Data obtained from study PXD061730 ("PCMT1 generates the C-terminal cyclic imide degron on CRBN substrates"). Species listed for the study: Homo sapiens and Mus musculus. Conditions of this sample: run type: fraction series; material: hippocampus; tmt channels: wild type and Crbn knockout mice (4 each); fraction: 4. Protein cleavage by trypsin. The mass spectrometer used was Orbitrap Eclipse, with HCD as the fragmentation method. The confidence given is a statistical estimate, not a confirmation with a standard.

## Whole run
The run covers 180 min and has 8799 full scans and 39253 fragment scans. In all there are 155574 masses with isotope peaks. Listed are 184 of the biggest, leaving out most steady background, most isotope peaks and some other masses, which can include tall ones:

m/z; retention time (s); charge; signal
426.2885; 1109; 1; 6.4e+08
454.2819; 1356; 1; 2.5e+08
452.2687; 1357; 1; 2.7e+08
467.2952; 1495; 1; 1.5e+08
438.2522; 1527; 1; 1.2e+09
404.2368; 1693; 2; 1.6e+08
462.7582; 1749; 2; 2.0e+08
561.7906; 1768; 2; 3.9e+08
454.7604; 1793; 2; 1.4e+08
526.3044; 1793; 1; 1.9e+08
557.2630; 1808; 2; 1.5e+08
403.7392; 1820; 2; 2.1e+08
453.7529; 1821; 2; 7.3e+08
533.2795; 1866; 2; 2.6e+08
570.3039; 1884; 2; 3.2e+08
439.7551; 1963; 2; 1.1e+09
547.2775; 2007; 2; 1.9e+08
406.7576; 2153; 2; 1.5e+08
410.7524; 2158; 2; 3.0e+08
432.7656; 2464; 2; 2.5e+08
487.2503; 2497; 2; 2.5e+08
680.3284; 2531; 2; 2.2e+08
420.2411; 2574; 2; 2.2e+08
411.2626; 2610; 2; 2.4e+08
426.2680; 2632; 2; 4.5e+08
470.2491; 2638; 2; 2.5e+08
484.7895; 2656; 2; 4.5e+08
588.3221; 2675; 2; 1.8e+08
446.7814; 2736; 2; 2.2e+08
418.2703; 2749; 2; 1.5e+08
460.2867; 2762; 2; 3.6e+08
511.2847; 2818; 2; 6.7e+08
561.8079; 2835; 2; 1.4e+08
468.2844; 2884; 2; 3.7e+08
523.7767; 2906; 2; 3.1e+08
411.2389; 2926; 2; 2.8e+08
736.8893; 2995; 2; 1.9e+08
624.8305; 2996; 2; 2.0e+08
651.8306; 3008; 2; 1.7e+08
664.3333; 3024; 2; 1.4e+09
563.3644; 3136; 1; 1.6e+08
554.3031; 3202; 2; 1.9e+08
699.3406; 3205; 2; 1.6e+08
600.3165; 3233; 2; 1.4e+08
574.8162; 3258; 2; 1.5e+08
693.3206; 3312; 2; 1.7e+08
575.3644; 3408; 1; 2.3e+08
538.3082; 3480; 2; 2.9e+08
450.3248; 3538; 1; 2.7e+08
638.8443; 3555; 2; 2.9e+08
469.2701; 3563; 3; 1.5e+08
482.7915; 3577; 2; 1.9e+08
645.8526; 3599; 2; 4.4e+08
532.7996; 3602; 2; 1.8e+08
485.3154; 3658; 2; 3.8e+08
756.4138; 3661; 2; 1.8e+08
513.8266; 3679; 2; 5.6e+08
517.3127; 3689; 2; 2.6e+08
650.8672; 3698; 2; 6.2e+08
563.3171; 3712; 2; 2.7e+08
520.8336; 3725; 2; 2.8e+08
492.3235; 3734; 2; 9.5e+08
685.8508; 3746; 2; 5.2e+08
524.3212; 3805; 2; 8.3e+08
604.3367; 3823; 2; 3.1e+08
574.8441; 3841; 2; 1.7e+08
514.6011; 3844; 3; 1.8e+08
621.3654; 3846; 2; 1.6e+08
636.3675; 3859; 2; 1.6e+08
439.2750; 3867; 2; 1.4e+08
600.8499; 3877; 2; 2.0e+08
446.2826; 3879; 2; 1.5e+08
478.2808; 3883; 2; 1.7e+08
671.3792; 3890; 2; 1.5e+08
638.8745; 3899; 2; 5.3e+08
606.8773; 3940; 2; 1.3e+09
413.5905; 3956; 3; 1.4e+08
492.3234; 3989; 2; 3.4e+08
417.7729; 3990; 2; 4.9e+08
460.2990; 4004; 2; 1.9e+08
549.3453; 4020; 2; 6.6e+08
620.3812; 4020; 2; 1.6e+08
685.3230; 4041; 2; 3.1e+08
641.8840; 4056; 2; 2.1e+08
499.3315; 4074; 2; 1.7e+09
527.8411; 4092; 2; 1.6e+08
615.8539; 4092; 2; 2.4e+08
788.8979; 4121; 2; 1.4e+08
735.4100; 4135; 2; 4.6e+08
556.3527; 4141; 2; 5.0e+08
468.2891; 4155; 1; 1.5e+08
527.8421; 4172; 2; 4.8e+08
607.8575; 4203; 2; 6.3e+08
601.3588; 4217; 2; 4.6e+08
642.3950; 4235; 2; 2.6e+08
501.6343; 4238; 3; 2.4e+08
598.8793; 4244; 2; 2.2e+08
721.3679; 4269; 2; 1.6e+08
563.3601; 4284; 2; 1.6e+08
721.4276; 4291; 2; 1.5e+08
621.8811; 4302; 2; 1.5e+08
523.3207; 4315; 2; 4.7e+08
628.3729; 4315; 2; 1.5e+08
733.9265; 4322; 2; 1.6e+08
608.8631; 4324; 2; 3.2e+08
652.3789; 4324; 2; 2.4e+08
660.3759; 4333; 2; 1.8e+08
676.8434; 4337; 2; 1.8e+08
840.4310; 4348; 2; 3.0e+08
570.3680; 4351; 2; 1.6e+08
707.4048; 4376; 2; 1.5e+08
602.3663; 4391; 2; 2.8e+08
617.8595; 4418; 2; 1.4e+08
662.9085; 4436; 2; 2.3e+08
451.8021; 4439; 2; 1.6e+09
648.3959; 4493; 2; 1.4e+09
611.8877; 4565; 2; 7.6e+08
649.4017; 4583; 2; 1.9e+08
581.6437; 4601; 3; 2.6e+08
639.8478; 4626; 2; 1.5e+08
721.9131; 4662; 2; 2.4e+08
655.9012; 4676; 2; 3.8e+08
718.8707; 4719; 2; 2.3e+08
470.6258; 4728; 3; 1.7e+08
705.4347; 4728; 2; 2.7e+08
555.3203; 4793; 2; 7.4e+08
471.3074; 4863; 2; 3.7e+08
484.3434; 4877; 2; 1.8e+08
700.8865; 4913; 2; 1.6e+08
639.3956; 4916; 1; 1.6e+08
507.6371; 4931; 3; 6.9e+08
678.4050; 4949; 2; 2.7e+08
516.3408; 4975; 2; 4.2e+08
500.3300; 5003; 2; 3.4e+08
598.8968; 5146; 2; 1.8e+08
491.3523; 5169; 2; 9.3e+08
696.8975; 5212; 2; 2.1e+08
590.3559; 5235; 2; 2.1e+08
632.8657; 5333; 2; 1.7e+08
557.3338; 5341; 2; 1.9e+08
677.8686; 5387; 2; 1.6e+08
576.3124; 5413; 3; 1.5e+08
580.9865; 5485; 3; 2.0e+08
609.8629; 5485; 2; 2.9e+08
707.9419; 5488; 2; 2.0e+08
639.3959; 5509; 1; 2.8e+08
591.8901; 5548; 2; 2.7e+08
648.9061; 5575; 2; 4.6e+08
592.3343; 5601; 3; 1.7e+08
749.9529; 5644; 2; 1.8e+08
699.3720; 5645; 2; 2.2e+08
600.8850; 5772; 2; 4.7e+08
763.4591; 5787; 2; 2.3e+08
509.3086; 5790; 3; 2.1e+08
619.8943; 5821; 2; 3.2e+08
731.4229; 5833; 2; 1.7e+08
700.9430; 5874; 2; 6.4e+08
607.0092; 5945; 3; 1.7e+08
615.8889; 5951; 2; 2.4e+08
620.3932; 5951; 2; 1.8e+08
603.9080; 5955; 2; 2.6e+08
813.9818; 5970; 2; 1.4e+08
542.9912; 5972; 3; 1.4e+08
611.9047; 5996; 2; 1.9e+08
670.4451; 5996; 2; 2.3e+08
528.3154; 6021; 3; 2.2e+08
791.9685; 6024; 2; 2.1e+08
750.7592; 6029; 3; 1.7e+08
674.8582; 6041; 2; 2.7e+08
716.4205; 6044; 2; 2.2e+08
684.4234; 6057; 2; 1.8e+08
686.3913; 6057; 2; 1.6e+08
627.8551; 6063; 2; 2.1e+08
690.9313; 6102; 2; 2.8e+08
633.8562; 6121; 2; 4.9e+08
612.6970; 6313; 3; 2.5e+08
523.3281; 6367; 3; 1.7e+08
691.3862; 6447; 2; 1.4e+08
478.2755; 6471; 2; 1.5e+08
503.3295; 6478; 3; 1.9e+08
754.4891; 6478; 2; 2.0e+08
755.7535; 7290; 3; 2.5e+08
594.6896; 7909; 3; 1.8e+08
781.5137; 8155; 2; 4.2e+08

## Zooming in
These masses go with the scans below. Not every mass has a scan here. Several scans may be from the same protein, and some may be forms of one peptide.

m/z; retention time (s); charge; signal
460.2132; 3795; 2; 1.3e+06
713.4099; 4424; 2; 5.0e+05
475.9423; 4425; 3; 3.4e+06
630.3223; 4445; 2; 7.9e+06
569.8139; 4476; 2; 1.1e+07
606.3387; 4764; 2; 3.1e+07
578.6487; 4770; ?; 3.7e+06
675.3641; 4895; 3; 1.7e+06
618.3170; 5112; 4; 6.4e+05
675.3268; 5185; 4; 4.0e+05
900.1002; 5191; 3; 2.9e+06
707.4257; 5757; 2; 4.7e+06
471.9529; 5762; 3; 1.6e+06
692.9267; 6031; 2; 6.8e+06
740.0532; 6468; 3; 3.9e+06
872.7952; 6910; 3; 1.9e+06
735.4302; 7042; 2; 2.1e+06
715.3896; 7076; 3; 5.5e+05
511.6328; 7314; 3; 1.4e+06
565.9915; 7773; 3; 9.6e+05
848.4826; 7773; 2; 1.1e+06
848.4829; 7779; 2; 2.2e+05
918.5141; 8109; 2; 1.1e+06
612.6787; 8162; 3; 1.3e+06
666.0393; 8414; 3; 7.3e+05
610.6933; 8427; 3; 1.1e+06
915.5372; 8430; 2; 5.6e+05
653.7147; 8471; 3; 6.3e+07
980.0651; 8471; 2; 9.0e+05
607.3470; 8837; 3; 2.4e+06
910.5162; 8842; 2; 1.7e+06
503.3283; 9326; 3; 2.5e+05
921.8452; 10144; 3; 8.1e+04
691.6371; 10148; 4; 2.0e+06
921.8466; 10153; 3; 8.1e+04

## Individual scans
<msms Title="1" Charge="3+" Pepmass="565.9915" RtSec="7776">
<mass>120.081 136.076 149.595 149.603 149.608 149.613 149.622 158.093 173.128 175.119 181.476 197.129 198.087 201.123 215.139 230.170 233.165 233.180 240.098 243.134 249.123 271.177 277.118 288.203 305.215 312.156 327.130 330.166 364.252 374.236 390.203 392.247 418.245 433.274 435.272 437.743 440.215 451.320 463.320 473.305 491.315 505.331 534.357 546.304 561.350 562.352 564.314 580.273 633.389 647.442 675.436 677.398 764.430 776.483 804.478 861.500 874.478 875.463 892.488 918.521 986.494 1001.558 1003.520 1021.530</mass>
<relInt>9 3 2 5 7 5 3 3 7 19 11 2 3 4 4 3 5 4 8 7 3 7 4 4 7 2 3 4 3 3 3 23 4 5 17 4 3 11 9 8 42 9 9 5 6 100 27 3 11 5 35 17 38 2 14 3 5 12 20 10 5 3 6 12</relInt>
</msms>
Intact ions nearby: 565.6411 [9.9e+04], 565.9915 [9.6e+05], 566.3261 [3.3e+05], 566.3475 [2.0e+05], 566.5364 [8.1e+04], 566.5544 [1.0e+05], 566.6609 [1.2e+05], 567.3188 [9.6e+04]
Explained peaks: 175.119 = y(1); 288.203 = y(2); 435.272 = y(3); 564.314 = y(4); 677.398 = y(5); 764.430 = y(6); 892.488 = y(7); 1021.530 = y(8); 392.247 = b(1); 491.315 = b(2); 562.352 = b(3); 675.436 = b(4); 804.478 = b(5); 158.093 = y(1)-NH3; 271.177 = y(2)-NH3; 418.245 = y(3)-NH3; 546.304 = y(4)-H2O; 874.478 = y(7)-H2O; 875.463 = y(7)-NH3; 437.743 = y(7)-H2O++; 1003.520 = y(8)-H2O; 473.305 = b(2)-H2O; 1001.558 = b(7)-H2O; 364.252 = a(1); 463.320 = a(2); 534.357 = a(3); 647.442 = a(4); 776.483 = a(5); 173.128 = int. SI-CO; 201.123 = int. SI; 215.139 = int. LE-CO; 243.134 = int. LE; 249.123 = int. EF-CO; 277.118 = int. EF; 312.156 = int. SIE-H2O; 330.166 = int. SIE; 390.203 = int. IEF; 120.081 = immonium F; 305.215 = tag ion
Putative IDs:
1. [TMTpro]-SVALEQSIEFIR: 99%

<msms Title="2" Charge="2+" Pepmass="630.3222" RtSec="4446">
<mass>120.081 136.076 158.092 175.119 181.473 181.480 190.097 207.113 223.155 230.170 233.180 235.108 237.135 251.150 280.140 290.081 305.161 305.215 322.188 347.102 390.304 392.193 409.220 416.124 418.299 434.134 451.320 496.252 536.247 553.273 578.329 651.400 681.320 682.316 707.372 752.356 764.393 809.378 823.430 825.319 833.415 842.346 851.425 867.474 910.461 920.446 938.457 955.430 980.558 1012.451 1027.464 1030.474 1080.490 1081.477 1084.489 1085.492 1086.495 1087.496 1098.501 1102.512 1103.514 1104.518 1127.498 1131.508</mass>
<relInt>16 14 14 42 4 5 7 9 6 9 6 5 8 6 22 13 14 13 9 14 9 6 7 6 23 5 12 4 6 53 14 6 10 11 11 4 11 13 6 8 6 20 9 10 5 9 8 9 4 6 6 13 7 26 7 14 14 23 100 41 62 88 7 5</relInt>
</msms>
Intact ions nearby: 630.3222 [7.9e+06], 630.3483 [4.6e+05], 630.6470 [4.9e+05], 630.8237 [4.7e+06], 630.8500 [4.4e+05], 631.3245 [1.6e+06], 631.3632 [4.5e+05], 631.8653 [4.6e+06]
Explained peaks: 175.119 = y(1); 322.188 = y(2); 409.220 = y(3); 496.252 = y(4); 553.273 = y(5); 682.316 = y(6); 842.346 = y(7); 418.299 = b(1); 578.329 = b(2); 707.372 = b(3); 764.393 = b(4); 851.425 = b(5); 938.457 = b(6); 158.092 = y(1)-NH3; 305.161 = y(2)-NH3; 392.193 = y(3)-NH3; 536.247 = y(5)-NH3; 825.319 = y(7)-NH3; 833.415 = b(5)-H2O; 920.446 = b(6)-H2O; 390.304 = a(1); 823.430 = a(5); 910.461 = a(6); 347.102 = int. C[Carbamidomethyl]EG; 434.134 = int. C[Carbamidomethyl]EGS; 120.081 = immonium F; 305.215 = tag ion
Putative IDs:
1. [TMTpro]-LC[Carbamidomethyl]EGSSFR: 99%

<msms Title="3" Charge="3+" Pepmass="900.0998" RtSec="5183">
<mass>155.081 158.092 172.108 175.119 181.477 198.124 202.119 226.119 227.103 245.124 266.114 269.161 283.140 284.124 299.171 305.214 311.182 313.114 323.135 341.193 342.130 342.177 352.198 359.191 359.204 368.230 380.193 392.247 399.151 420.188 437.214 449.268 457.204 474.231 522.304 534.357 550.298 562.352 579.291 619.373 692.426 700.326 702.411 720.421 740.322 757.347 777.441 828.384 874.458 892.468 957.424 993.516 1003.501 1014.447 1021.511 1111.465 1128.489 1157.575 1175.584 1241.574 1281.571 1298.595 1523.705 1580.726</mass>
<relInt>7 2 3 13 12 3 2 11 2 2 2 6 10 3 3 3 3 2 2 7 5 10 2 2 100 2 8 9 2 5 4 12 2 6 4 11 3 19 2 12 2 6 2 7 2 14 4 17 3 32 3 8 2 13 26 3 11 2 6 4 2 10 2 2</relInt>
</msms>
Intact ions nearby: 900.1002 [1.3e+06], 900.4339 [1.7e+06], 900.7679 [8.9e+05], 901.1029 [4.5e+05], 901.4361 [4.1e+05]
Explained peaks: 175.119 = y(1); 359.204 = y(3); 474.231 = y(4); 700.326 = y(6); 757.347 = y(7); 828.384 = y(8); 957.424 = y(9); 1014.447 = y(10); 1128.489 = y(11); 1241.574 = y(12); 1298.595 = y(13); 1523.705 = y(15); 1580.726 = y(16); 392.247 = b(1); 449.268 = b(2); 562.352 = b(3); 619.373 = b(4); 720.421 = b(5); 777.441 = b(6); 892.468 = b(7); 1021.511 = b(8); 1175.584 = b(10); 158.092 = y(1)-NH3; 245.124 = y(2)-NH3; 341.193 = y(3)-H2O; 342.177 = y(3)-NH3; 457.204 = y(4)-NH3; 740.322 = y(7)-NH3; 1111.465 = y(11)-NH3; 1281.571 = y(13)-NH3; 702.411 = b(5)-H2O; 874.458 = b(7)-H2O; 1003.501 = b(8)-H2O; 1157.575 = b(10)-H2O; 534.357 = a(3); 692.426 = a(5); 993.516 = a(8); 155.081 = int. PG; 198.124 = int. PQ-CO; 226.119 = int. PQ; 227.103 = int. EP; 266.114 = int. EPG-H2O; 283.140 = int. GPQ; 284.124 = int. EPG; 299.171 = int. QGL; 342.130 = int. DEP; 380.193 = int. PGPQ; 399.151 = int. GDEP; 437.214 = int. PGPQG; 550.298 = int. PGPQGL; 305.214 = tag ion
Putative IDs:
1. [TMTpro]-SGIGTGDEPGPQGLNGEAGPEDPSR: 99%

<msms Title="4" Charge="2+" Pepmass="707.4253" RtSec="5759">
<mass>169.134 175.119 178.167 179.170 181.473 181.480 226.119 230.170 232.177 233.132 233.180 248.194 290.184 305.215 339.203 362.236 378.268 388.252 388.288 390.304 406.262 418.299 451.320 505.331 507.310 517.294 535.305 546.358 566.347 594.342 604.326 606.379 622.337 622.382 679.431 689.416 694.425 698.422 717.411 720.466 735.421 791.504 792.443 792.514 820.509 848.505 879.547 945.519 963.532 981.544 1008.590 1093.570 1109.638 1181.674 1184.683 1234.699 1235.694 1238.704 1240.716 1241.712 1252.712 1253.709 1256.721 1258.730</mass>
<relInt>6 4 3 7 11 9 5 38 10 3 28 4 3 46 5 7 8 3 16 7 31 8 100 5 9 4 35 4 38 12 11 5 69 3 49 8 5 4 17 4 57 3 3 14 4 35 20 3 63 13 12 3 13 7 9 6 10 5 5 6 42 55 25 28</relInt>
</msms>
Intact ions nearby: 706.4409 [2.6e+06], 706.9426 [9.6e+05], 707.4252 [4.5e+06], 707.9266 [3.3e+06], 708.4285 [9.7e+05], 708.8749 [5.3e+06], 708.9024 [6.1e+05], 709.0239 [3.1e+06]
Explained peaks: 451.320 = y(1); 566.347 = y(2); 679.431 = y(3); 792.514 = y(4); 879.547 = y(5); 1008.590 = y(6); 406.262 = b(1); 535.305 = b(2); 622.337 = b(3); 735.421 = b(4); 848.505 = b(5); 963.532 = b(6); 388.252 = y(4)-NH3++; 517.294 = b(2)-H2O; 604.326 = b(3)-H2O; 717.411 = b(4)-H2O; 945.519 = b(6)-H2O; 378.268 = a(1); 507.310 = a(2); 594.342 = a(3); 820.509 = a(5); 698.422 = p-H2O++; 305.215 = tag ion
Putative IDs:
1. [TMTpro]-TESILDK[TMTpro]: 99%

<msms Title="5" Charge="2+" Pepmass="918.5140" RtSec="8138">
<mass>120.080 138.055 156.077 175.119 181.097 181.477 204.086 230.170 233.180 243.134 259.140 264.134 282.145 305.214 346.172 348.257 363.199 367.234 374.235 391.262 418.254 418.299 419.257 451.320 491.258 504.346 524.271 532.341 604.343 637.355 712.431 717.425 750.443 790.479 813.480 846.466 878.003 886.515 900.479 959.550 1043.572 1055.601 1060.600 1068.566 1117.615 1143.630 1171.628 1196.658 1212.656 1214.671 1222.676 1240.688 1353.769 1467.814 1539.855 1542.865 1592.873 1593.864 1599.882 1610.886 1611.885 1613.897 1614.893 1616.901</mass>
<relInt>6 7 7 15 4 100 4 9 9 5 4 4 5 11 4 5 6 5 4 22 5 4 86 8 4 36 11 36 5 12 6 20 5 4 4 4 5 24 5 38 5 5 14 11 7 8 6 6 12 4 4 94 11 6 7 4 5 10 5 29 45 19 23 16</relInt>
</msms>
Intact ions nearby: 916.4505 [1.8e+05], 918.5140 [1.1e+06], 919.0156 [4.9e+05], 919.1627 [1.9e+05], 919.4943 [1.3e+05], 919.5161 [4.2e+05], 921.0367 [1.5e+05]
Explained peaks: 175.119 = y(1); 363.199 = y(3); 491.258 = y(4); 604.343 = y(5); 717.425 = y(6); 846.466 = y(7); 959.550 = y(8); 1060.600 = y(9); 419.257 = b(1); 532.341 = b(2); 259.140 = y(2)-NH3; 346.172 = y(3)-NH3; 1043.572 = y(9)-NH3; 1143.630 = y(10)-CH4SO; 1240.688 = y(11)-CH4SO; 1353.769 = y(12)-CH4SO; 712.431 = b(4)-CH4SO; 813.480 = b(5)-CH4SO; 1055.601 = b(7)-CH4SO; 1214.671 = b(8)-H2O; 1542.865 = b(11)-H2O; 391.262 = a(1); 504.346 = a(2); 886.515 = p-CH4SO++; 305.214 = tag ion
Putative IDs:
1. [TMTpro]-NIPM[Oxidation]TLELLQSTR: 99%

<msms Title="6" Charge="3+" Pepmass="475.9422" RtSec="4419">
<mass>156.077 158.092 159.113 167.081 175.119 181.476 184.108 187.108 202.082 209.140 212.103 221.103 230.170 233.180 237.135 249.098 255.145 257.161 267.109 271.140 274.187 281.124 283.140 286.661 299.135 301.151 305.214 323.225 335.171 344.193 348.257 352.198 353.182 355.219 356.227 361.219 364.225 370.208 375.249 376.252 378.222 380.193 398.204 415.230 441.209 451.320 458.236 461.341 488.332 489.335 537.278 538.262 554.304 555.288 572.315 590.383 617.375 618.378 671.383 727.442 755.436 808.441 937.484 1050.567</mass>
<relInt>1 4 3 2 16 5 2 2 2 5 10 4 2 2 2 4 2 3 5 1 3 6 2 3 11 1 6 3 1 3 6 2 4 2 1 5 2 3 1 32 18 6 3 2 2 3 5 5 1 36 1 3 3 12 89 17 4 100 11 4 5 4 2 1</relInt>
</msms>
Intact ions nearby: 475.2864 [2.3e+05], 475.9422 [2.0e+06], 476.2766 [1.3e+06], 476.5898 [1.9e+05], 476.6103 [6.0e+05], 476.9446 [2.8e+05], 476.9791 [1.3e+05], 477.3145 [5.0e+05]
Explained peaks: 175.119 = y(1); 274.187 = y(2); 361.219 = y(3); 572.315 = y(5); 286.661 = y(5)++; 671.383 = y(6); 808.441 = y(7); 937.484 = y(8); 1050.567 = y(9); 376.252 = b(1); 489.335 = b(2); 618.378 = b(3); 755.436 = b(4); 378.222 = b(4)++; 158.092 = y(1)-NH3; 257.161 = y(2)-NH3; 344.193 = y(3)-NH3; 458.236 = y(4)-NH3; 554.304 = y(5)-H2O; 555.288 = y(5)-NH3; 348.257 = a(1); 461.341 = a(2); 590.383 = a(3); 727.442 = a(4); 159.113 = int. SV-CO; 184.108 = int. PN-CO; 187.108 = int. SV; 202.082 = int. NS; 209.140 = int. HV-CO; 212.103 = int. PN; 237.135 = int. HV; 249.098 = int. EH-H2O; 267.109 = int. EH; 281.124 = int. PNS-H2O; 283.140 = int. NSV-H2O; 299.135 = int. PNS; 301.151 = int. NSV; 380.193 = int. LEH; 398.204 = int. VPNS; 305.214 = tag ion
Putative IDs:
1. [TMTpro]-ALEHVPNSVR: 99%

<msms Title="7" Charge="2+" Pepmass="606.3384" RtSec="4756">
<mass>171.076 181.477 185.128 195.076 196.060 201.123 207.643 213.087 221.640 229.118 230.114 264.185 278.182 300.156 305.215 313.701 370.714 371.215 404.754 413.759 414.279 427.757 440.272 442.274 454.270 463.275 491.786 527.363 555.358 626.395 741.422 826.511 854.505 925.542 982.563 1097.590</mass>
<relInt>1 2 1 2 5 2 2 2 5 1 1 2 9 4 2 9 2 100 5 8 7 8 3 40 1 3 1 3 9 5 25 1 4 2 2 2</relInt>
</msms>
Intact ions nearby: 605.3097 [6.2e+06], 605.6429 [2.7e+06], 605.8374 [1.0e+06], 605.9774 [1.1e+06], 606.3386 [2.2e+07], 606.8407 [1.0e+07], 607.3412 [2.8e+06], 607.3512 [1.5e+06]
Explained peaks: 230.114 = y(2); 442.274 = b(1); 555.358 = b(2); 626.395 = b(3); 741.422 = b(4); 371.215 = b(4)++; 854.505 = b(5); 427.757 = b(5)++; 925.542 = b(6); 463.275 = b(6)++; 982.563 = b(7); 491.786 = b(7)++; 213.087 = y(2)-NH3; 454.270 = b(6)-H2O++; 414.279 = a(1); 527.363 = a(2); 826.511 = a(5); 185.128 = int. IA; 201.123 = int. DL-CO; 229.118 = int. DL; 300.156 = int. IAD; 305.215 = tag ion
Putative IDs:
1. [TMTpro]-HIADLAGNP: 99%

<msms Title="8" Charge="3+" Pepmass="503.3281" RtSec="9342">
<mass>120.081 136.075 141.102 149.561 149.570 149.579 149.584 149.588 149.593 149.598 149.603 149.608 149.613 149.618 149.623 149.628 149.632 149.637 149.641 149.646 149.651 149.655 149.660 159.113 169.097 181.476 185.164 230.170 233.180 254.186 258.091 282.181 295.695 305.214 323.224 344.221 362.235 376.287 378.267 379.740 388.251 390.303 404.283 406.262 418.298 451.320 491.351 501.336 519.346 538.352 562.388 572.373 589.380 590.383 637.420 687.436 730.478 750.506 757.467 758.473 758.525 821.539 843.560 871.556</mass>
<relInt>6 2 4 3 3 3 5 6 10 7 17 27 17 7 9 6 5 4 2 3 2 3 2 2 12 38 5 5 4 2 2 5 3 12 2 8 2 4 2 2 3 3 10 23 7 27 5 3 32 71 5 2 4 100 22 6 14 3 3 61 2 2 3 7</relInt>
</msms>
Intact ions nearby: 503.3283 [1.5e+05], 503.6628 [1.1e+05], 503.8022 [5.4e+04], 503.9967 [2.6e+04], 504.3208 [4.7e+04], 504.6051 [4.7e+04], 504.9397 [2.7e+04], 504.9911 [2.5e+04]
Explained peaks: 451.320 = y(1); 538.352 = y(2); 637.420 = y(3); 750.506 = y(4); 821.539 = y(5); 406.262 = b(1); 519.346 = b(2); 590.383 = b(3); 687.436 = b(4); 758.473 = b(5); 871.556 = b(6); 501.336 = b(2)-H2O; 572.373 = b(3)-H2O; 378.267 = a(1); 491.351 = a(2); 562.388 = a(3); 730.478 = a(5); 843.560 = a(6); 141.102 = int. AP-CO; 169.097 = int. AP; 282.181 = int. IAP; 305.214 = tag ion
Putative IDs:
1. [TMTpro]-TIAPALVSK[TMTpro]: 99%

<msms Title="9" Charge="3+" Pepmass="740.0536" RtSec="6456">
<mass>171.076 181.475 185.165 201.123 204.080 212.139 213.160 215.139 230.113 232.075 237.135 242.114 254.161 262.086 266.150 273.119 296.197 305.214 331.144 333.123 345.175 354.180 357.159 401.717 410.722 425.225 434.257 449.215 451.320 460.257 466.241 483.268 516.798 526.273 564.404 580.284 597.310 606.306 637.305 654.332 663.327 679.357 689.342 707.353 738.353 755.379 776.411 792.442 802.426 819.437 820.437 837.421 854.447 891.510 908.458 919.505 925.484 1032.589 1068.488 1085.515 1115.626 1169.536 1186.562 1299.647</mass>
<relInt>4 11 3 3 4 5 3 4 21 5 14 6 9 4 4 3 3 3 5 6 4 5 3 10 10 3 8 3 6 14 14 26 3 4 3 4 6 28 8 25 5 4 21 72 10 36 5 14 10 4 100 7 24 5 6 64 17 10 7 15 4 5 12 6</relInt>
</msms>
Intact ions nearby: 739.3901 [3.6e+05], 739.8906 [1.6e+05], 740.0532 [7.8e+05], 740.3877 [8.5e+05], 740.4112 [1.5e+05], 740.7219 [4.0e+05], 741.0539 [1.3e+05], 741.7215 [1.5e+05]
Explained peaks: 230.113 = y(2); 483.268 = y(4); 597.310 = y(5); 654.332 = y(6); 755.379 = y(7); 854.447 = y(8); 925.484 = y(9); 1085.515 = y(10); 1186.562 = y(11); 1299.647 = y(12); 434.257 = b(1); 606.306 = b(3); 707.353 = b(4); 820.437 = b(5); 919.505 = b(6); 1032.589 = b(7); 466.241 = y(4)-NH3; 580.284 = y(5)-NH3; 637.305 = y(6)-NH3; 738.353 = y(7)-NH3; 837.421 = y(8)-NH3; 908.458 = y(9)-NH3; 1068.488 = y(10)-NH3; 1169.536 = y(11)-NH3; 689.342 = b(4)-H2O; 802.426 = b(5)-H2O; 1115.626 = b(8)-H2O; 679.357 = a(4); 792.442 = a(5); 891.510 = a(6); 185.165 = int. LV-CO; 201.123 = int. VT; 204.080 = int. C[Carbamidomethyl]A-CO; 213.160 = int. LV; 215.139 = int. TL; 232.075 = int. C[Carbamidomethyl]A; 254.161 = int. PR; 262.086 = int. TC[Carbamidomethyl]; 273.119 = int. TGN; 331.144 = int. C[Carbamidomethyl]AV; 333.123 = int. TC[Carbamidomethyl]A; 425.225 = int. GNPR; 305.214 = tag ion
Putative IDs:
1. [TMTpro]-EGDTLVLTC[Carbamidomethyl]AVTGNPRPN: 99%

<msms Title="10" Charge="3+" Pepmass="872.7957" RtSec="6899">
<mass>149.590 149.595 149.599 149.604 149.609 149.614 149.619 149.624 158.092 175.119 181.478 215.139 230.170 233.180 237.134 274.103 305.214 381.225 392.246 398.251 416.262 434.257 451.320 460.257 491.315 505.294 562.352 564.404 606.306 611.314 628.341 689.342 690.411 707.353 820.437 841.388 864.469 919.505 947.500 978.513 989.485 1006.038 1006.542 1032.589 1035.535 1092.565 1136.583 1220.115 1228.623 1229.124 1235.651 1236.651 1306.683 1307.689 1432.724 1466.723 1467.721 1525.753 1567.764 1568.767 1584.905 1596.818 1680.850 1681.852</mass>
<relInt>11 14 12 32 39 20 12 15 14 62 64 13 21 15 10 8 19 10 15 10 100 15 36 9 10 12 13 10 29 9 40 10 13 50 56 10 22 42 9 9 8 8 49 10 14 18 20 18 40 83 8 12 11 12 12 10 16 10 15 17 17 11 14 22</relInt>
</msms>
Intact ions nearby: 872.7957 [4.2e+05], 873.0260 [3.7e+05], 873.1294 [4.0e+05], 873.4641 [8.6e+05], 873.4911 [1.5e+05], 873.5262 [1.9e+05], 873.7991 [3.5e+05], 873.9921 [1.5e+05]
Relative to scan 9, the neutral mass is about 398.23 Da heavier. Shared peaks include that scan's b(1), b(3), b(4), b(5), b(6) and b(7). Shifted by that mass: scan 9's y(2) to 628.341 (y(5) here).
Explained peaks: 175.119 = y(1); 416.262 = y(3); 628.341 = y(5); 1006.038 = y(18)++; 434.257 = b(1); 606.306 = b(3); 707.353 = b(4); 820.437 = b(5); 919.505 = b(6); 1032.589 = b(7); 158.092 = y(1)-NH3; 398.251 = y(3)-H2O; 611.314 = y(5)-NH3; 864.469 = y(7)-NH3; 978.513 = y(8)-NH3; 1035.535 = y(9)-NH3; 1136.583 = y(10)-NH3; 1235.651 = y(11)-NH3; 1306.683 = y(12)-NH3; 1466.723 = y(13)-NH3; 1567.764 = y(14)-NH3; 1680.850 = y(15)-NH3; 689.342 = b(4)-H2O; 215.139 = int. TL; 274.103 = int. GDT; 305.214 = tag ion; 1236.651 = y(11)-NH3 13C; 1307.689 = y(12)-NH3 13C; 1467.721 = y(13)-NH3 13C; 1568.767 = y(14)-NH3 13C; 1681.852 = y(15)-NH3 13C
Putative IDs:
1. [TMTpro]-EGDTLVLTC[Carbamidomethyl]AVTGNPRPN[Deamidated]QIR: 90%

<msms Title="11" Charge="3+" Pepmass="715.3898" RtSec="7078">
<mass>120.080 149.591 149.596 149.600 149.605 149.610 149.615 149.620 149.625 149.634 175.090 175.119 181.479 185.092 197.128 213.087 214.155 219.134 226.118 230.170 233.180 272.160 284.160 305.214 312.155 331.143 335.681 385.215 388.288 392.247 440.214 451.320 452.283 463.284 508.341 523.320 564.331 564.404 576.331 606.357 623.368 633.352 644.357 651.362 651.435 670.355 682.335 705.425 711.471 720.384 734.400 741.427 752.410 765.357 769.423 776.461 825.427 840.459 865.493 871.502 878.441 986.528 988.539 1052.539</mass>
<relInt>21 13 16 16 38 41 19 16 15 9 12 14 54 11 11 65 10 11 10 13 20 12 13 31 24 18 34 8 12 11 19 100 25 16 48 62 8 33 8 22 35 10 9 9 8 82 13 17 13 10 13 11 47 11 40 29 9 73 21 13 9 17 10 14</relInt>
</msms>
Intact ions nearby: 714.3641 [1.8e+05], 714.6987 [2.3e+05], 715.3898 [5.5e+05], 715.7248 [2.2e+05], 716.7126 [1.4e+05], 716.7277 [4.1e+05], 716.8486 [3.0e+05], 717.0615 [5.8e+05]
Explained peaks: 451.320 = y(1); 508.341 = y(2); 623.368 = y(3); 752.410 = y(4); 865.493 = y(5); 452.283 = b(1); 523.320 = b(2); 670.355 = b(3); 769.423 = b(4); 840.459 = b(5); 1052.539 = b(7); 734.400 = y(4)-H2O; 606.357 = b(3)-CH4SO; 705.425 = b(4)-CH4SO; 776.461 = b(5)-CH4SO; 988.539 = b(7)-CH4SO; 741.427 = a(4); 312.155 = int. PDV; 440.214 = int. PDVQ; 682.335 = int. PDVQIE; 120.080 = immonium F; 305.214 = tag ion
Putative IDs:
1. [TMTpro]-FAM[Oxidation]VAPDVQIEDGK[TMTpro]: 99%

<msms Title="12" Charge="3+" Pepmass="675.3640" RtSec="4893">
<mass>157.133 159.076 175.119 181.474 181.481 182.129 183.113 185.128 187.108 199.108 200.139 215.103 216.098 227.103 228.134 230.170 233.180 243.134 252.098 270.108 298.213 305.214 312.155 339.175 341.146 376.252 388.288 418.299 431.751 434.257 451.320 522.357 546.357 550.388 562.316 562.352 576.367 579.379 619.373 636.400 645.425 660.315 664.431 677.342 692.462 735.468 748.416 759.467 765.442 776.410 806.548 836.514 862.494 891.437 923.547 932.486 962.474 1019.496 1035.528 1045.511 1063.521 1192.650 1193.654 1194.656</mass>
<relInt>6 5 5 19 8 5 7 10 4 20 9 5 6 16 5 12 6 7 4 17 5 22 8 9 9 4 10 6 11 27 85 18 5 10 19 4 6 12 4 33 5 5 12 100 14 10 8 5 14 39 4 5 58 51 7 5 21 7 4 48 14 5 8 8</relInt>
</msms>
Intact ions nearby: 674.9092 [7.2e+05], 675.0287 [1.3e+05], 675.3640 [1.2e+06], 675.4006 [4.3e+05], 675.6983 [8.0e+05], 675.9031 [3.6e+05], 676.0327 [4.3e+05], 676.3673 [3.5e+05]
Explained peaks: 451.320 = y(1); 522.357 = y(2); 636.400 = y(3); 765.442 = y(4); 862.494 = y(5); 431.751 = y(5)++; 434.257 = b(1); 562.316 = b(2); 677.342 = b(3); 776.410 = b(4); 891.437 = b(5); 962.474 = b(6); 1063.521 = b(7); 619.373 = y(3)-NH3; 748.416 = y(4)-NH3; 660.315 = b(3)-NH3; 1045.511 = b(7)-H2O; 1035.528 = a(7); 187.108 = int. DV-CO; 199.108 = int. PE-CO; 215.103 = int. DV; 227.103 = int. PE; 341.146 = int. PEN; 305.214 = tag ion
Putative IDs:
1. [TMTpro]-EQDVDATVPENAK[TMTpro]: 99%

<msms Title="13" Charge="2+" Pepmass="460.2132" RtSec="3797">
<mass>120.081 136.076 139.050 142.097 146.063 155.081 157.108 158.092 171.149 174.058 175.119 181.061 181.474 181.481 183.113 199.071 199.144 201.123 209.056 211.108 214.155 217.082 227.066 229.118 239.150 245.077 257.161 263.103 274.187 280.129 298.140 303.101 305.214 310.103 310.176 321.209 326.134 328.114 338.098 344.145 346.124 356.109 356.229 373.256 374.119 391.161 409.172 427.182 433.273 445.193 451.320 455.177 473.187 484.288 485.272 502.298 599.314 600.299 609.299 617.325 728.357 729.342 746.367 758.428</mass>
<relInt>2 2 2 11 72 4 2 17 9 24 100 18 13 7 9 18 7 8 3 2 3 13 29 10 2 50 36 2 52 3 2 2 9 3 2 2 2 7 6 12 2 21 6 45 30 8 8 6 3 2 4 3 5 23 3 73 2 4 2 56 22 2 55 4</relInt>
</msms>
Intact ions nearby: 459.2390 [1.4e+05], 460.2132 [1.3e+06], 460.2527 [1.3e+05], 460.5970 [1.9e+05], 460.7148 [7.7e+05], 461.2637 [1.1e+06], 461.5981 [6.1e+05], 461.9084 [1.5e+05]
Explained peaks: 175.119 = y(1); 274.187 = y(2); 373.256 = y(3); 502.298 = y(4); 617.325 = y(5); 746.367 = y(6); 174.058 = b(1); 303.101 = b(2); 157.108 = y(1)-H2O; 158.092 = y(1)-NH3; 257.161 = y(2)-NH3; 356.229 = y(3)-NH3; 484.288 = y(4)-H2O; 485.272 = y(4)-NH3; 599.314 = y(5)-H2O; 600.299 = y(5)-NH3; 728.357 = y(6)-H2O; 729.342 = y(6)-NH3; 146.063 = a(1); 171.149 = int. VV-CO; 199.144 = int. VV; 201.123 = int. EV-CO; 211.108 = int. EV-H2O; 217.082 = int. ED-CO; 227.066 = int. ED-H2O; 229.118 = int. EV; 245.077 = int. ED; 326.134 = int. DEV-H2O; 344.145 = int. DEV; 356.109 = int. EDE-H2O; 374.119 = int. EDE; 473.187 = int. EDEV
Putative IDs:
1. [Acetyl]-MEDEVVR: 95%

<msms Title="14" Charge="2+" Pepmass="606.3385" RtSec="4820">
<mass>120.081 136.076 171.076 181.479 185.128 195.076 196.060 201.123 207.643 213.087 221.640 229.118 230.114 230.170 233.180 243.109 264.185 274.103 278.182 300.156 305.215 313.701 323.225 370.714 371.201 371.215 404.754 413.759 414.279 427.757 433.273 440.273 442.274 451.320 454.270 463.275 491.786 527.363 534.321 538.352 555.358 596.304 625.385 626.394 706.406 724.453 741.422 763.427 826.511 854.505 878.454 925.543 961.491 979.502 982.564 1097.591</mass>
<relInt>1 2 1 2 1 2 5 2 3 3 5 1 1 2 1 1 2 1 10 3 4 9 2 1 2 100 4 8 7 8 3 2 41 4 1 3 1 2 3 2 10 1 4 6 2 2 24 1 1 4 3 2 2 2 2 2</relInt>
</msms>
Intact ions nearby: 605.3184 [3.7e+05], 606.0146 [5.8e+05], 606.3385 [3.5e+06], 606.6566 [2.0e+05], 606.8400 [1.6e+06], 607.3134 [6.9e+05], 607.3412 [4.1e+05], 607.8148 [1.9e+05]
The same precursor as scan 7. Shared peaks include that scan's b(4)++, b(5), b(5)++, b(6), b(6)++, b(7), b(7)++ and y(2).
Explained peaks: 230.114 = y(2); 442.274 = b(1); 555.358 = b(2); 626.394 = b(3); 741.422 = b(4); 371.215 = b(4)++; 854.505 = b(5); 427.757 = b(5)++; 925.543 = b(6); 463.275 = b(6)++; 982.564 = b(7); 491.786 = b(7)++; 213.087 = y(2)-NH3; 454.270 = b(6)-H2O++; 414.279 = a(1); 527.363 = a(2); 826.511 = a(5); 185.128 = int. IA; 201.123 = int. DL-CO; 229.118 = int. DL; 243.109 = int. AGN; 300.156 = int. IAD; 305.215 = tag ion
Putative IDs:
1. [TMTpro]-HIADLAGNP: 99%

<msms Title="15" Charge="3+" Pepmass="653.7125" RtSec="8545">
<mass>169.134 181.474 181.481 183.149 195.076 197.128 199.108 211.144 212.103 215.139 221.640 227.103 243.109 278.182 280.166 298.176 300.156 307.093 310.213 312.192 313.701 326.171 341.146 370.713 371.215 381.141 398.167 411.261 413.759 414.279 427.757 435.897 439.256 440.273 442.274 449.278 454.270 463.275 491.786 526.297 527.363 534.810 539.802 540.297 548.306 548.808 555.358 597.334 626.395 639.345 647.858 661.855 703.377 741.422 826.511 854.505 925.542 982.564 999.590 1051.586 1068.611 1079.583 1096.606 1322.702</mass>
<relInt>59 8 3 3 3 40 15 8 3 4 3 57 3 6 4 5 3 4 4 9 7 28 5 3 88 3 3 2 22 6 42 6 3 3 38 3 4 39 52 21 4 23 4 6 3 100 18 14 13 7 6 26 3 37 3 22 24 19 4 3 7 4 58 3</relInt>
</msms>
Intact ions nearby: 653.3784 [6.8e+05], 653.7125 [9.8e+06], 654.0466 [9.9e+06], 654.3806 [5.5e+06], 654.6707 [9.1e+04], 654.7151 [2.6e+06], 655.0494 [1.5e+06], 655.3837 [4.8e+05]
Relative to scan 14, this peptide measures about 747.45 Da heavier. Recurring here: scan 14's b(4), b(4)++, b(5), b(5)++, b(6), b(6)++, b(7) and b(7)++.
Explained peaks: 215.139 = y(2); 312.192 = y(3); 442.274 = b(1); 221.640 = b(1)++; 555.358 = b(2); 278.182 = b(2)++; 626.395 = b(3); 313.701 = b(3)++; 741.422 = b(4); 371.215 = b(4)++; 854.505 = b(5); 427.757 = b(5)++; 925.542 = b(6); 463.275 = b(6)++; 982.564 = b(7); 491.786 = b(7)++; 1096.606 = b(8); 548.808 = b(8)++; 597.334 = b(9)++; 1322.702 = b(10); 661.855 = b(10)++; 197.128 = y(2)-H2O; 454.270 = b(6)-H2O++; 1079.583 = b(8)-NH3; 539.802 = b(8)-H2O++; 540.297 = b(8)-NH3++; 414.279 = a(1); 527.363 = a(2); 826.511 = a(5); 1068.611 = a(8); 183.149 = int. LP-CO; 199.108 = int. PE-CO; 211.144 = int. LP; 212.103 = int. NP; 227.103 = int. PE; 243.109 = int. AGN; 300.156 = int. IAD; 310.213 = int. LPV; 326.171 = int. PEV; 341.146 = int. NPE; 398.167 = int. GNPE; 439.256 = int. PEVI
Putative IDs:
1. [TMTpro]-HIADLAGNPEVILPVP: 99%

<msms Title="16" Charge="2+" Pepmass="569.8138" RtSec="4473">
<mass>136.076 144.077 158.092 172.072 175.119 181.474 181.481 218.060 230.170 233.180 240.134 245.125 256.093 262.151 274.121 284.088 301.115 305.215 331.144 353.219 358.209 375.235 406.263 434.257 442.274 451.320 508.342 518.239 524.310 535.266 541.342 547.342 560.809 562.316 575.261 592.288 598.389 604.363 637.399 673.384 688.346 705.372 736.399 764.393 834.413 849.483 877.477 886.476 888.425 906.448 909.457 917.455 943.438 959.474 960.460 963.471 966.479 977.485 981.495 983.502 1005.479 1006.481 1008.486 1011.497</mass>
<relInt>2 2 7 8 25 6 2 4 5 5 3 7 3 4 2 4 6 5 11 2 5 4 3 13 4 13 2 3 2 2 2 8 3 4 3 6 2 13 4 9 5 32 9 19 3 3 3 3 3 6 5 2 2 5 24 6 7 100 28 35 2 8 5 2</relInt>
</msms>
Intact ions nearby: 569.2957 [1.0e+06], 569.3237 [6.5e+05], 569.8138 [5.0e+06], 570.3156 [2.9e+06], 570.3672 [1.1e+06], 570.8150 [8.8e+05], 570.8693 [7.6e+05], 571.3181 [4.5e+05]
Explained peaks: 175.119 = y(1); 262.151 = y(2); 375.235 = y(3); 535.266 = y(4); 592.288 = y(5); 705.372 = y(6); 434.257 = b(1); 547.342 = b(2); 604.363 = b(3); 764.393 = b(4); 877.477 = b(5); 158.092 = y(1)-NH3; 245.125 = y(2)-NH3; 358.209 = y(3)-NH3; 518.239 = y(4)-NH3; 575.261 = y(5)-NH3; 688.346 = y(6)-NH3; 406.263 = a(1); 736.399 = a(4); 849.483 = a(5); 560.809 = p-H2O++; 331.144 = int. LGC[Carbamidomethyl]; 305.215 = tag ion
Putative IDs:
1. [TMTpro]-ELGC[Carbamidomethyl]LSR: 99%

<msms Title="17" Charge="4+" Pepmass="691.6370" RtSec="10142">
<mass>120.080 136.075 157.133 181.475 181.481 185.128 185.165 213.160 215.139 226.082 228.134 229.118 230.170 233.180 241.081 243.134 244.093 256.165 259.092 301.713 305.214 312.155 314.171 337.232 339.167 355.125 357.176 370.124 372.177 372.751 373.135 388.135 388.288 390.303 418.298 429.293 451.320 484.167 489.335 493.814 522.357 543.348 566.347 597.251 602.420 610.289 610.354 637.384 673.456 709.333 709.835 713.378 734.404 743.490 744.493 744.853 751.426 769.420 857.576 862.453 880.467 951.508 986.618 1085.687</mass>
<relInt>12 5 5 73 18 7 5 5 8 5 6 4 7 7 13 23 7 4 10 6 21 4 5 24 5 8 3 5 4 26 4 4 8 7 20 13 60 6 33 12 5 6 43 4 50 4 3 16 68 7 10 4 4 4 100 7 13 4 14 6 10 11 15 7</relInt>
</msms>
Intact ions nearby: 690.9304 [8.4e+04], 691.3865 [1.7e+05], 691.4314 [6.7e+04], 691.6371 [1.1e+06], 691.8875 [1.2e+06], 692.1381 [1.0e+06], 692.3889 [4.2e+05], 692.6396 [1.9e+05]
Explained peaks: 451.320 = y(1); 566.347 = y(2); 637.384 = y(3); 751.426 = y(4); 880.467 = y(5); 951.508 = y(6); 418.298 = b(1); 489.335 = b(2); 602.420 = b(3); 673.456 = b(4); 744.493 = b(5); 857.576 = b(6); 986.618 = b(7); 1085.687 = b(8); 734.404 = y(4)-NH3; 862.453 = y(5)-H2O; 390.303 = a(1); 157.133 = int. AI-CO; 185.128 = int. AI; 185.165 = int. VL-CO; 213.160 = int. VL; 215.139 = int. LE-CO; 226.082 = int. EN-H2O; 228.134 = int. NL; 229.118 = int. EV; 241.081 = int. EE-H2O; 243.134 = int. LE; 244.093 = int. EN; 256.165 = int. AIA; 259.092 = int. EE; 314.171 = int. ALE; 339.167 = int. ENL-H2O; 355.125 = int. EEN-H2O; 357.176 = int. ENL; 370.124 = int. EEE-H2O; 372.177 = int. LEE; 373.135 = int. EEN; 388.135 = int. EEE; 305.214 = tag ion
Putative IDs:
1. [TMTpro]-IAIAALEVLEEENLAENADK[TMTpro]: 99%

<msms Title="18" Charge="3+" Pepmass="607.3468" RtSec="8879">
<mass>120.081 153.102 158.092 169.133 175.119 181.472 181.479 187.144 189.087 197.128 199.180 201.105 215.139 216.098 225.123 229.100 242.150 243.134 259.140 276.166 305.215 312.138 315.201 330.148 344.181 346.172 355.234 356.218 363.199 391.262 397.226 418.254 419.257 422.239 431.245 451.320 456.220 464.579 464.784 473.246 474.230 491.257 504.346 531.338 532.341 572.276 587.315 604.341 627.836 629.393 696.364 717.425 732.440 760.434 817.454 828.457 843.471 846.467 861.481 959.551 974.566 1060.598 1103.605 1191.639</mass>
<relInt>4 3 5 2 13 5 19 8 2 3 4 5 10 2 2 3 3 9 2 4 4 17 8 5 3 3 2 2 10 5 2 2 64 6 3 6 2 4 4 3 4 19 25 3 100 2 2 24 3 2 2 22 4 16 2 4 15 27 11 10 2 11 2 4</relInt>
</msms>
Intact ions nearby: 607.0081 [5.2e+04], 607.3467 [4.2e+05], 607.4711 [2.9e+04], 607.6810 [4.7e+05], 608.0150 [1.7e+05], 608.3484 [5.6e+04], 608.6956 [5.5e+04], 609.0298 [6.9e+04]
Relative to scan 5, the neutral mass is about 15.99 Da lighter. Shared peaks include that scan's y(1), y(3), y(4), y(5), y(6), y(7), y(8) and y(9).
Explained peaks: 175.119 = y(1); 276.166 = y(2); 363.199 = y(3); 491.257 = y(4); 604.341 = y(5); 717.425 = y(6); 846.467 = y(7); 959.551 = y(8); 1060.598 = y(9); 1191.639 = y(10); 419.257 = b(1); 532.341 = b(2); 629.393 = b(3); 760.434 = b(4); 861.481 = b(5); 974.566 = b(6); 1103.605 = b(7); 158.092 = y(1)-NH3; 259.140 = y(2)-NH3; 346.172 = y(3)-NH3; 473.246 = y(4)-H2O; 474.230 = y(4)-NH3; 587.315 = y(5)-NH3; 828.457 = y(7)-H2O; 843.471 = b(5)-H2O; 391.262 = a(1); 504.346 = a(2); 732.440 = a(4); 187.144 = int. TL-CO; 189.087 = int. ST; 197.128 = int. TL-H2O; 201.105 = int. PM-CO; 215.139 = int. TL; 216.098 = int. QS; 225.123 = int. LE-H2O; 229.100 = int. PM; 242.150 = int. LQ; 243.134 = int. LE; 312.138 = int. PMT-H2O; 330.148 = int. PMT; 344.181 = int. TLE; 355.234 = int. LLQ; 356.218 = int. LEL; 572.276 = int. PMTLE; 305.215 = tag ion
Putative IDs:
1. [TMTpro]-NIPMTLELLQSTR: 99%

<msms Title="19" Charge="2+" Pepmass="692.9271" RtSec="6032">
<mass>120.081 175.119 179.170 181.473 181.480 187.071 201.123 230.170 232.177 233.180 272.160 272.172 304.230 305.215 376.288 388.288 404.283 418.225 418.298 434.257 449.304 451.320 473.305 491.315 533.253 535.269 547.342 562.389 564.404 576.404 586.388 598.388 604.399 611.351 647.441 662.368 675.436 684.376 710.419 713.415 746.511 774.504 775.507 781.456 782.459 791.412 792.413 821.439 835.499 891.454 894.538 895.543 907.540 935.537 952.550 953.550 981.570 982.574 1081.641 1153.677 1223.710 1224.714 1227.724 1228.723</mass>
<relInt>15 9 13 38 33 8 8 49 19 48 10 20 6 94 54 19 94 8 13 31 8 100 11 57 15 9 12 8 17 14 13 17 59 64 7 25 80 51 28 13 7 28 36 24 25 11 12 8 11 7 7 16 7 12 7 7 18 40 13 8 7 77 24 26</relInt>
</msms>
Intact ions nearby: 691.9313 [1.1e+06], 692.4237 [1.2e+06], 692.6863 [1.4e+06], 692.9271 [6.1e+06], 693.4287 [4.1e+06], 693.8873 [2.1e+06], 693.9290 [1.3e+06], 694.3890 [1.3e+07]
Explained peaks: 451.320 = y(1); 611.351 = y(2); 710.419 = y(3); 781.456 = y(4); 894.538 = y(5); 981.570 = y(6); 404.283 = b(1); 491.315 = b(2); 604.399 = b(3); 675.436 = b(4); 774.504 = b(5); 473.305 = b(2)-H2O; 586.388 = b(3)-H2O; 376.288 = a(1); 576.404 = a(3); 647.441 = a(4); 746.511 = a(5); 272.160 = int. SLA; 305.215 = tag ion
Putative IDs:
1. [TMTpro]-VSLAVC[Carbamidomethyl]K[TMTpro]: 99%

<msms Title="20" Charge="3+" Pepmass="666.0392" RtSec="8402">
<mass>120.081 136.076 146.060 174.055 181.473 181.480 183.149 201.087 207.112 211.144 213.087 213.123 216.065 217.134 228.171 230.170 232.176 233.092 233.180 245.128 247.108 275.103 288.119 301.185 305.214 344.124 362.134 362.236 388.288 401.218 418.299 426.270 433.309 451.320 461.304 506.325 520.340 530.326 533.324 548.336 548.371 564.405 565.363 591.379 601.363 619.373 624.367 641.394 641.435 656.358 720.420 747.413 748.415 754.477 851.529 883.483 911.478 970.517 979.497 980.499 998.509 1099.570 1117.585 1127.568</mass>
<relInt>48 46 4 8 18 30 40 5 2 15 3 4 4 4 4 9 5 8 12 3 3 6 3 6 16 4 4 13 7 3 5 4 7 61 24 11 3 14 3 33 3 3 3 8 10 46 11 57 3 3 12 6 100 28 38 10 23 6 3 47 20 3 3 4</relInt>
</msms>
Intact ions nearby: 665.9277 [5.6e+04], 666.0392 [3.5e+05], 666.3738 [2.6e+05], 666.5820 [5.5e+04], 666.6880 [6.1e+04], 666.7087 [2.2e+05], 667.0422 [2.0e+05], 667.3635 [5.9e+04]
Explained peaks: 451.320 = y(1); 641.394 = y(2); 754.477 = y(3); 851.529 = y(4); 426.270 = y(4)++; 362.236 = b(1); 461.304 = b(2); 548.336 = b(3); 619.373 = b(4); 748.415 = b(5); 911.478 = b(6); 998.509 = b(7); 624.367 = y(2)-NH3; 530.326 = b(3)-H2O; 601.363 = b(4)-H2O; 980.499 = b(7)-H2O; 1127.568 = b(8)-H2O; 433.309 = a(2); 520.340 = a(3); 591.379 = a(4); 720.420 = a(5); 883.483 = a(6); 970.517 = a(7); 183.149 = int. PL-CO; 201.087 = int. AE; 211.144 = int. PL; 217.134 = int. FP-CO; 245.128 = int. FP; 288.119 = int. SAE; 401.218 = int. PLW[Trp->Kynurenin]; 120.081 = immonium F; 136.076 = immonium Y; 305.214 = tag ion
Putative IDs:
1. [TMTpro]-GVSAEYSFPLW[Trp->Kynurenin]K[TMTpro]: 90%

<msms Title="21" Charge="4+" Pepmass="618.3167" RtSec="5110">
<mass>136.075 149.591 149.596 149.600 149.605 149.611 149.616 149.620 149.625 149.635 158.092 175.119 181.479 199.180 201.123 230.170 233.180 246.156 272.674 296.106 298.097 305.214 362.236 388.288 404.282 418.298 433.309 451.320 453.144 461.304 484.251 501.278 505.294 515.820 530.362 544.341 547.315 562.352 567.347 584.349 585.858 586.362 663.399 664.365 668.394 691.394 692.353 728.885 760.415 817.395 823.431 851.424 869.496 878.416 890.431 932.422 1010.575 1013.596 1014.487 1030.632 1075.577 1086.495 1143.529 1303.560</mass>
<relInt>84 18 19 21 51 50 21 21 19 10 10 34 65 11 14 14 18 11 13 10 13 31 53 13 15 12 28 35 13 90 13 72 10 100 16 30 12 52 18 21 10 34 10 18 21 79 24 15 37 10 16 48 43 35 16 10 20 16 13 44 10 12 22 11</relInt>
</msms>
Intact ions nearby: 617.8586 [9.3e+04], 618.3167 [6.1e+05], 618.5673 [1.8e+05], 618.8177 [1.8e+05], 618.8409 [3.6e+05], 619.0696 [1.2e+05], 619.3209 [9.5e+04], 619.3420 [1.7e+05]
Explained peaks: 175.119 = y(1); 501.278 = y(4); 1030.632 = y(6); 515.820 = y(6)++; 584.349 = y(7)++; 664.365 = y(8)++; 728.885 = y(9)++; 890.431 = y(11)++; 362.236 = b(1); 461.304 = b(2); 562.352 = b(3); 691.394 = b(4); 851.424 = b(5); 1014.487 = b(6); 1143.529 = b(7); 1303.560 = b(8); 158.092 = y(1)-NH3; 484.251 = y(4)-NH3; 1013.596 = y(6)-NH3; 544.341 = b(3)-H2O; 433.309 = a(2); 663.399 = a(4); 823.431 = a(5); 201.123 = int. VT; 298.097 = int. C[Carbamidomethyl]H; 453.144 = int. EC[Carbamidomethyl]Y; 530.362 = int. PK[TMTpro]; 136.075 = immonium Y; 305.214 = tag ion
Putative IDs:
1. [TMTpro]-GVTEC[Carbamidomethyl]YEC[Carbamidomethyl]HPK[TMTpro]PTQR: 99%

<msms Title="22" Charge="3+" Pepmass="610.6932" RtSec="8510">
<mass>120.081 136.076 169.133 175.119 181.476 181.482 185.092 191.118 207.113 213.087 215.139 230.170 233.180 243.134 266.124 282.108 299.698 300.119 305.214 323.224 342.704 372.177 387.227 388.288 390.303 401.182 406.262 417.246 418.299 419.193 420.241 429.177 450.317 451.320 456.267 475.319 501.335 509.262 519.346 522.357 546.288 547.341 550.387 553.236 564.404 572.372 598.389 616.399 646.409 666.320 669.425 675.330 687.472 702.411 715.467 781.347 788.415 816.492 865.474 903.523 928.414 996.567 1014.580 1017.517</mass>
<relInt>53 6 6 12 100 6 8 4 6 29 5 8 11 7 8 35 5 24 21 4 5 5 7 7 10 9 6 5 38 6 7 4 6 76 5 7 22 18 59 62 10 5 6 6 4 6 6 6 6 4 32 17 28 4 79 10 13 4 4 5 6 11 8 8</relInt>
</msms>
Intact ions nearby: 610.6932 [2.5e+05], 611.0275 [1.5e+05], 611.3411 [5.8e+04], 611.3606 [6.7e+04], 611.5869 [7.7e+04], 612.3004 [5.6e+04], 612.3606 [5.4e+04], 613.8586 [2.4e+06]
Explained peaks: 451.320 = y(1); 522.357 = y(2); 669.425 = y(3); 816.492 = y(4); 903.523 = y(5); 418.299 = b(1); 519.346 = b(2); 616.399 = b(3); 715.467 = b(4); 1014.580 = b(7); 501.335 = b(2)-H2O; 598.389 = b(3)-H2O; 996.567 = b(7)-H2O; 390.303 = a(1); 687.472 = a(4); 185.092 = int. PD-CO; 213.087 = int. PD; 282.108 = int. PDS-H2O; 300.119 = int. PDS; 120.081 = immonium F; 305.214 = tag ion
Putative IDs:
1. [TMTpro]-LTPVPDSFFAK[TMTpro]: 99%

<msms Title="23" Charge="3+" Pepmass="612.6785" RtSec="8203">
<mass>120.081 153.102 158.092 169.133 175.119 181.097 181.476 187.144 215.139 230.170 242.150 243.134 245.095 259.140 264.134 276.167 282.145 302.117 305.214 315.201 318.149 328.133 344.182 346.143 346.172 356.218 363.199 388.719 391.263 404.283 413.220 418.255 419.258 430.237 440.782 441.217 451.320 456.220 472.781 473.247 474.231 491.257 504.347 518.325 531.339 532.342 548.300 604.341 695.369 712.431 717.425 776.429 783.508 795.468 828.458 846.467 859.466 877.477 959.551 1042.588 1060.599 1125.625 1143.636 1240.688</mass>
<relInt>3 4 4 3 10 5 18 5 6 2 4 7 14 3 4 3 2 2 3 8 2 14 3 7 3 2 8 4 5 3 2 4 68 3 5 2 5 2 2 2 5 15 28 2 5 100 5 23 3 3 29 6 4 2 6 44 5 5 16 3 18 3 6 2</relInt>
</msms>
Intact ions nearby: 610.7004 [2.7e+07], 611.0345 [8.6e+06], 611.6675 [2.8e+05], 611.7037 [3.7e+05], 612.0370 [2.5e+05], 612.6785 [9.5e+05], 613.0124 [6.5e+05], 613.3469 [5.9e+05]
The same neutral mass as scan 5, at another charge. Recurring here: that scan's y(1), y(3), y(4), y(5), y(6), y(7), y(8) and y(9).
Explained peaks: 175.119 = y(1); 276.167 = y(2); 363.199 = y(3); 491.257 = y(4); 604.341 = y(5); 717.425 = y(6); 846.467 = y(7); 959.551 = y(8); 1060.599 = y(9); 419.258 = b(1); 532.342 = b(2); 776.429 = b(4); 877.477 = b(5); 158.092 = y(1)-NH3; 259.140 = y(2)-NH3; 346.172 = y(3)-NH3; 473.247 = y(4)-H2O; 474.231 = y(4)-NH3; 828.458 = y(7)-H2O; 1042.588 = y(9)-H2O; 1143.636 = y(10)-CH4SO; 1240.688 = y(11)-CH4SO; 712.431 = b(4)-CH4SO; 859.466 = b(5)-H2O; 391.263 = a(1); 504.347 = a(2); 187.144 = int. TL-CO; 215.139 = int. TL; 242.150 = int. LQ; 243.134 = int. LE; 245.095 = int. PM[Oxidation]; 328.133 = int. PM[Oxidation]T-H2O; 344.182 = int. TLE; 346.143 = int. PM[Oxidation]T; 356.218 = int. LEL; 305.214 = tag ion
Putative IDs:
1. [TMTpro]-NIPM[Oxidation]TLELLQSTR: 99%

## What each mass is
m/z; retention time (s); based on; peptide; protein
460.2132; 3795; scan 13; [Acetyl]-MEDEVVR; Tcea1
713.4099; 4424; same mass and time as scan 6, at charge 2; [TMTpro]-ALEHVPNSVR; Prpf6
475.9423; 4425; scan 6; [TMTpro]-ALEHVPNSVR; Prpf6
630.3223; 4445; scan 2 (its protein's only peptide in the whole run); [TMTpro]-LC[Carbamidomethyl]EGSSFR; Elmo2 (rests on one peptide)
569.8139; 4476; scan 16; [TMTpro]-ELGC[Carbamidomethyl]LSR; Samm50
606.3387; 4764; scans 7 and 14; [TMTpro]-HIADLAGNP; Eno1 (or a close relative)
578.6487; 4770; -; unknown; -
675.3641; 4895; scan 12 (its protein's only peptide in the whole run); [TMTpro]-EQDVDATVPENAK[TMTpro]; Ahi1 (rests on one peptide)
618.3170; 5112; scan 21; [TMTpro]-GVTEC[Carbamidomethyl]YEC[Carbamidomethyl]HPK[TMTpro]PTQR; Uba2
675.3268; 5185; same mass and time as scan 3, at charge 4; [TMTpro]-SGIGTGDEPGPQGLNGEAGPEDPSR; Ppm1g
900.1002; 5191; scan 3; [TMTpro]-SGIGTGDEPGPQGLNGEAGPEDPSR; Ppm1g
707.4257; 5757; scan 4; [TMTpro]-TESILDK[TMTpro]; Atxn2l
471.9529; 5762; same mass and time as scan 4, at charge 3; [TMTpro]-TESILDK[TMTpro]; Atxn2l
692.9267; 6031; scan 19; [TMTpro]-VSLAVC[Carbamidomethyl]K[TMTpro]; Eno1 (or a close relative)
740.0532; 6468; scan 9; [TMTpro]-EGDTLVLTC[Carbamidomethyl]AVTGNPRPN; Cadm4
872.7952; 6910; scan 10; [TMTpro]-EGDTLVLTC[Carbamidomethyl]AVTGNPRPN[Deamidated]QIR; Cadm4
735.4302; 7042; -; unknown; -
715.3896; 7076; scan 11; [TMTpro]-FAM[Oxidation]VAPDVQIEDGK[TMTpro]; Uba2
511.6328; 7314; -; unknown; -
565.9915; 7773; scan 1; [TMTpro]-SVALEQSIEFIR; Grm1
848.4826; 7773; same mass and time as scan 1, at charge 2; [TMTpro]-SVALEQSIEFIR; Grm1
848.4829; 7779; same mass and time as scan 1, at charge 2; [TMTpro]-SVALEQSIEFIR; Grm1
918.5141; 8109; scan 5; [TMTpro]-NIPM[Oxidation]TLELLQSTR; Tcea1
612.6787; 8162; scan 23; [TMTpro]-NIPM[Oxidation]TLELLQSTR; Tcea1
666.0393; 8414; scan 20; [TMTpro]-GVSAEYSFPLW[Trp->Kynurenin]K[TMTpro]; Samm50
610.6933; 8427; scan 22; [TMTpro]-LTPVPDSFFAK[TMTpro]; Prpf6
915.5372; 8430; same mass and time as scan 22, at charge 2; [TMTpro]-LTPVPDSFFAK[TMTpro]; Prpf6
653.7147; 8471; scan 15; [TMTpro]-HIADLAGNPEVILPVP; Eno1
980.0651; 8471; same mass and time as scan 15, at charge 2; [TMTpro]-HIADLAGNPEVILPVP; Eno1
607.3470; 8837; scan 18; [TMTpro]-NIPMTLELLQSTR; Tcea1
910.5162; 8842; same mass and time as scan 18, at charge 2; [TMTpro]-NIPMTLELLQSTR; Tcea1
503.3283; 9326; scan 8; [TMTpro]-TIAPALVSK[TMTpro]; Eno1
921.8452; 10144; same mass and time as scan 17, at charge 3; [TMTpro]-IAIAALEVLEEENLAENADK[TMTpro]; Oat
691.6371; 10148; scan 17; [TMTpro]-IAIAALEVLEEENLAENADK[TMTpro]; Oat
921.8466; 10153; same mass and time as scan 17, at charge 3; [TMTpro]-IAIAALEVLEEENLAENADK[TMTpro]; Oat

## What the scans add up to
- Scans 5, 13, 18 and 23: 2 peptides of Transcription elongation factor A protein 1 (Tcea1, P10711). These scans cover residues 1-7 and 33-45 of its 301 residues.
- Scans 6 and 22: 2 peptides of Pre-mRNA-processing factor 6 (Prpf6, Q91YR7). These scans cover residues 179-189 and 396-405 of its 941 residues.
- Scans 7, 8, 14, 15 and 19: 4 peptides of Alpha-enolase (Eno1, P17182). These scans cover residues 72-80, 114-120 and 133-148 of its 434 residues. 2 of the peptides could also come from a close relative.
- Scans 9 and 10: 2 peptides of Cell adhesion molecule 4 (Cadm4, Q8R464). These scans cover residues 237-257 of its 388 residues.
- Scans 11 and 21: 2 peptides of SUMO-activating enzyme subunit 2 (Uba2, Q9Z1F9). These scans cover residues 154-168 and 471-484 of its 638 residues.
- Scans 16 and 20: 2 peptides of Sorting and assembly machinery component 50 homolog (Samm50, Q8BGH2). These scans cover residues 210-221 and 234-240 of its 469 residues.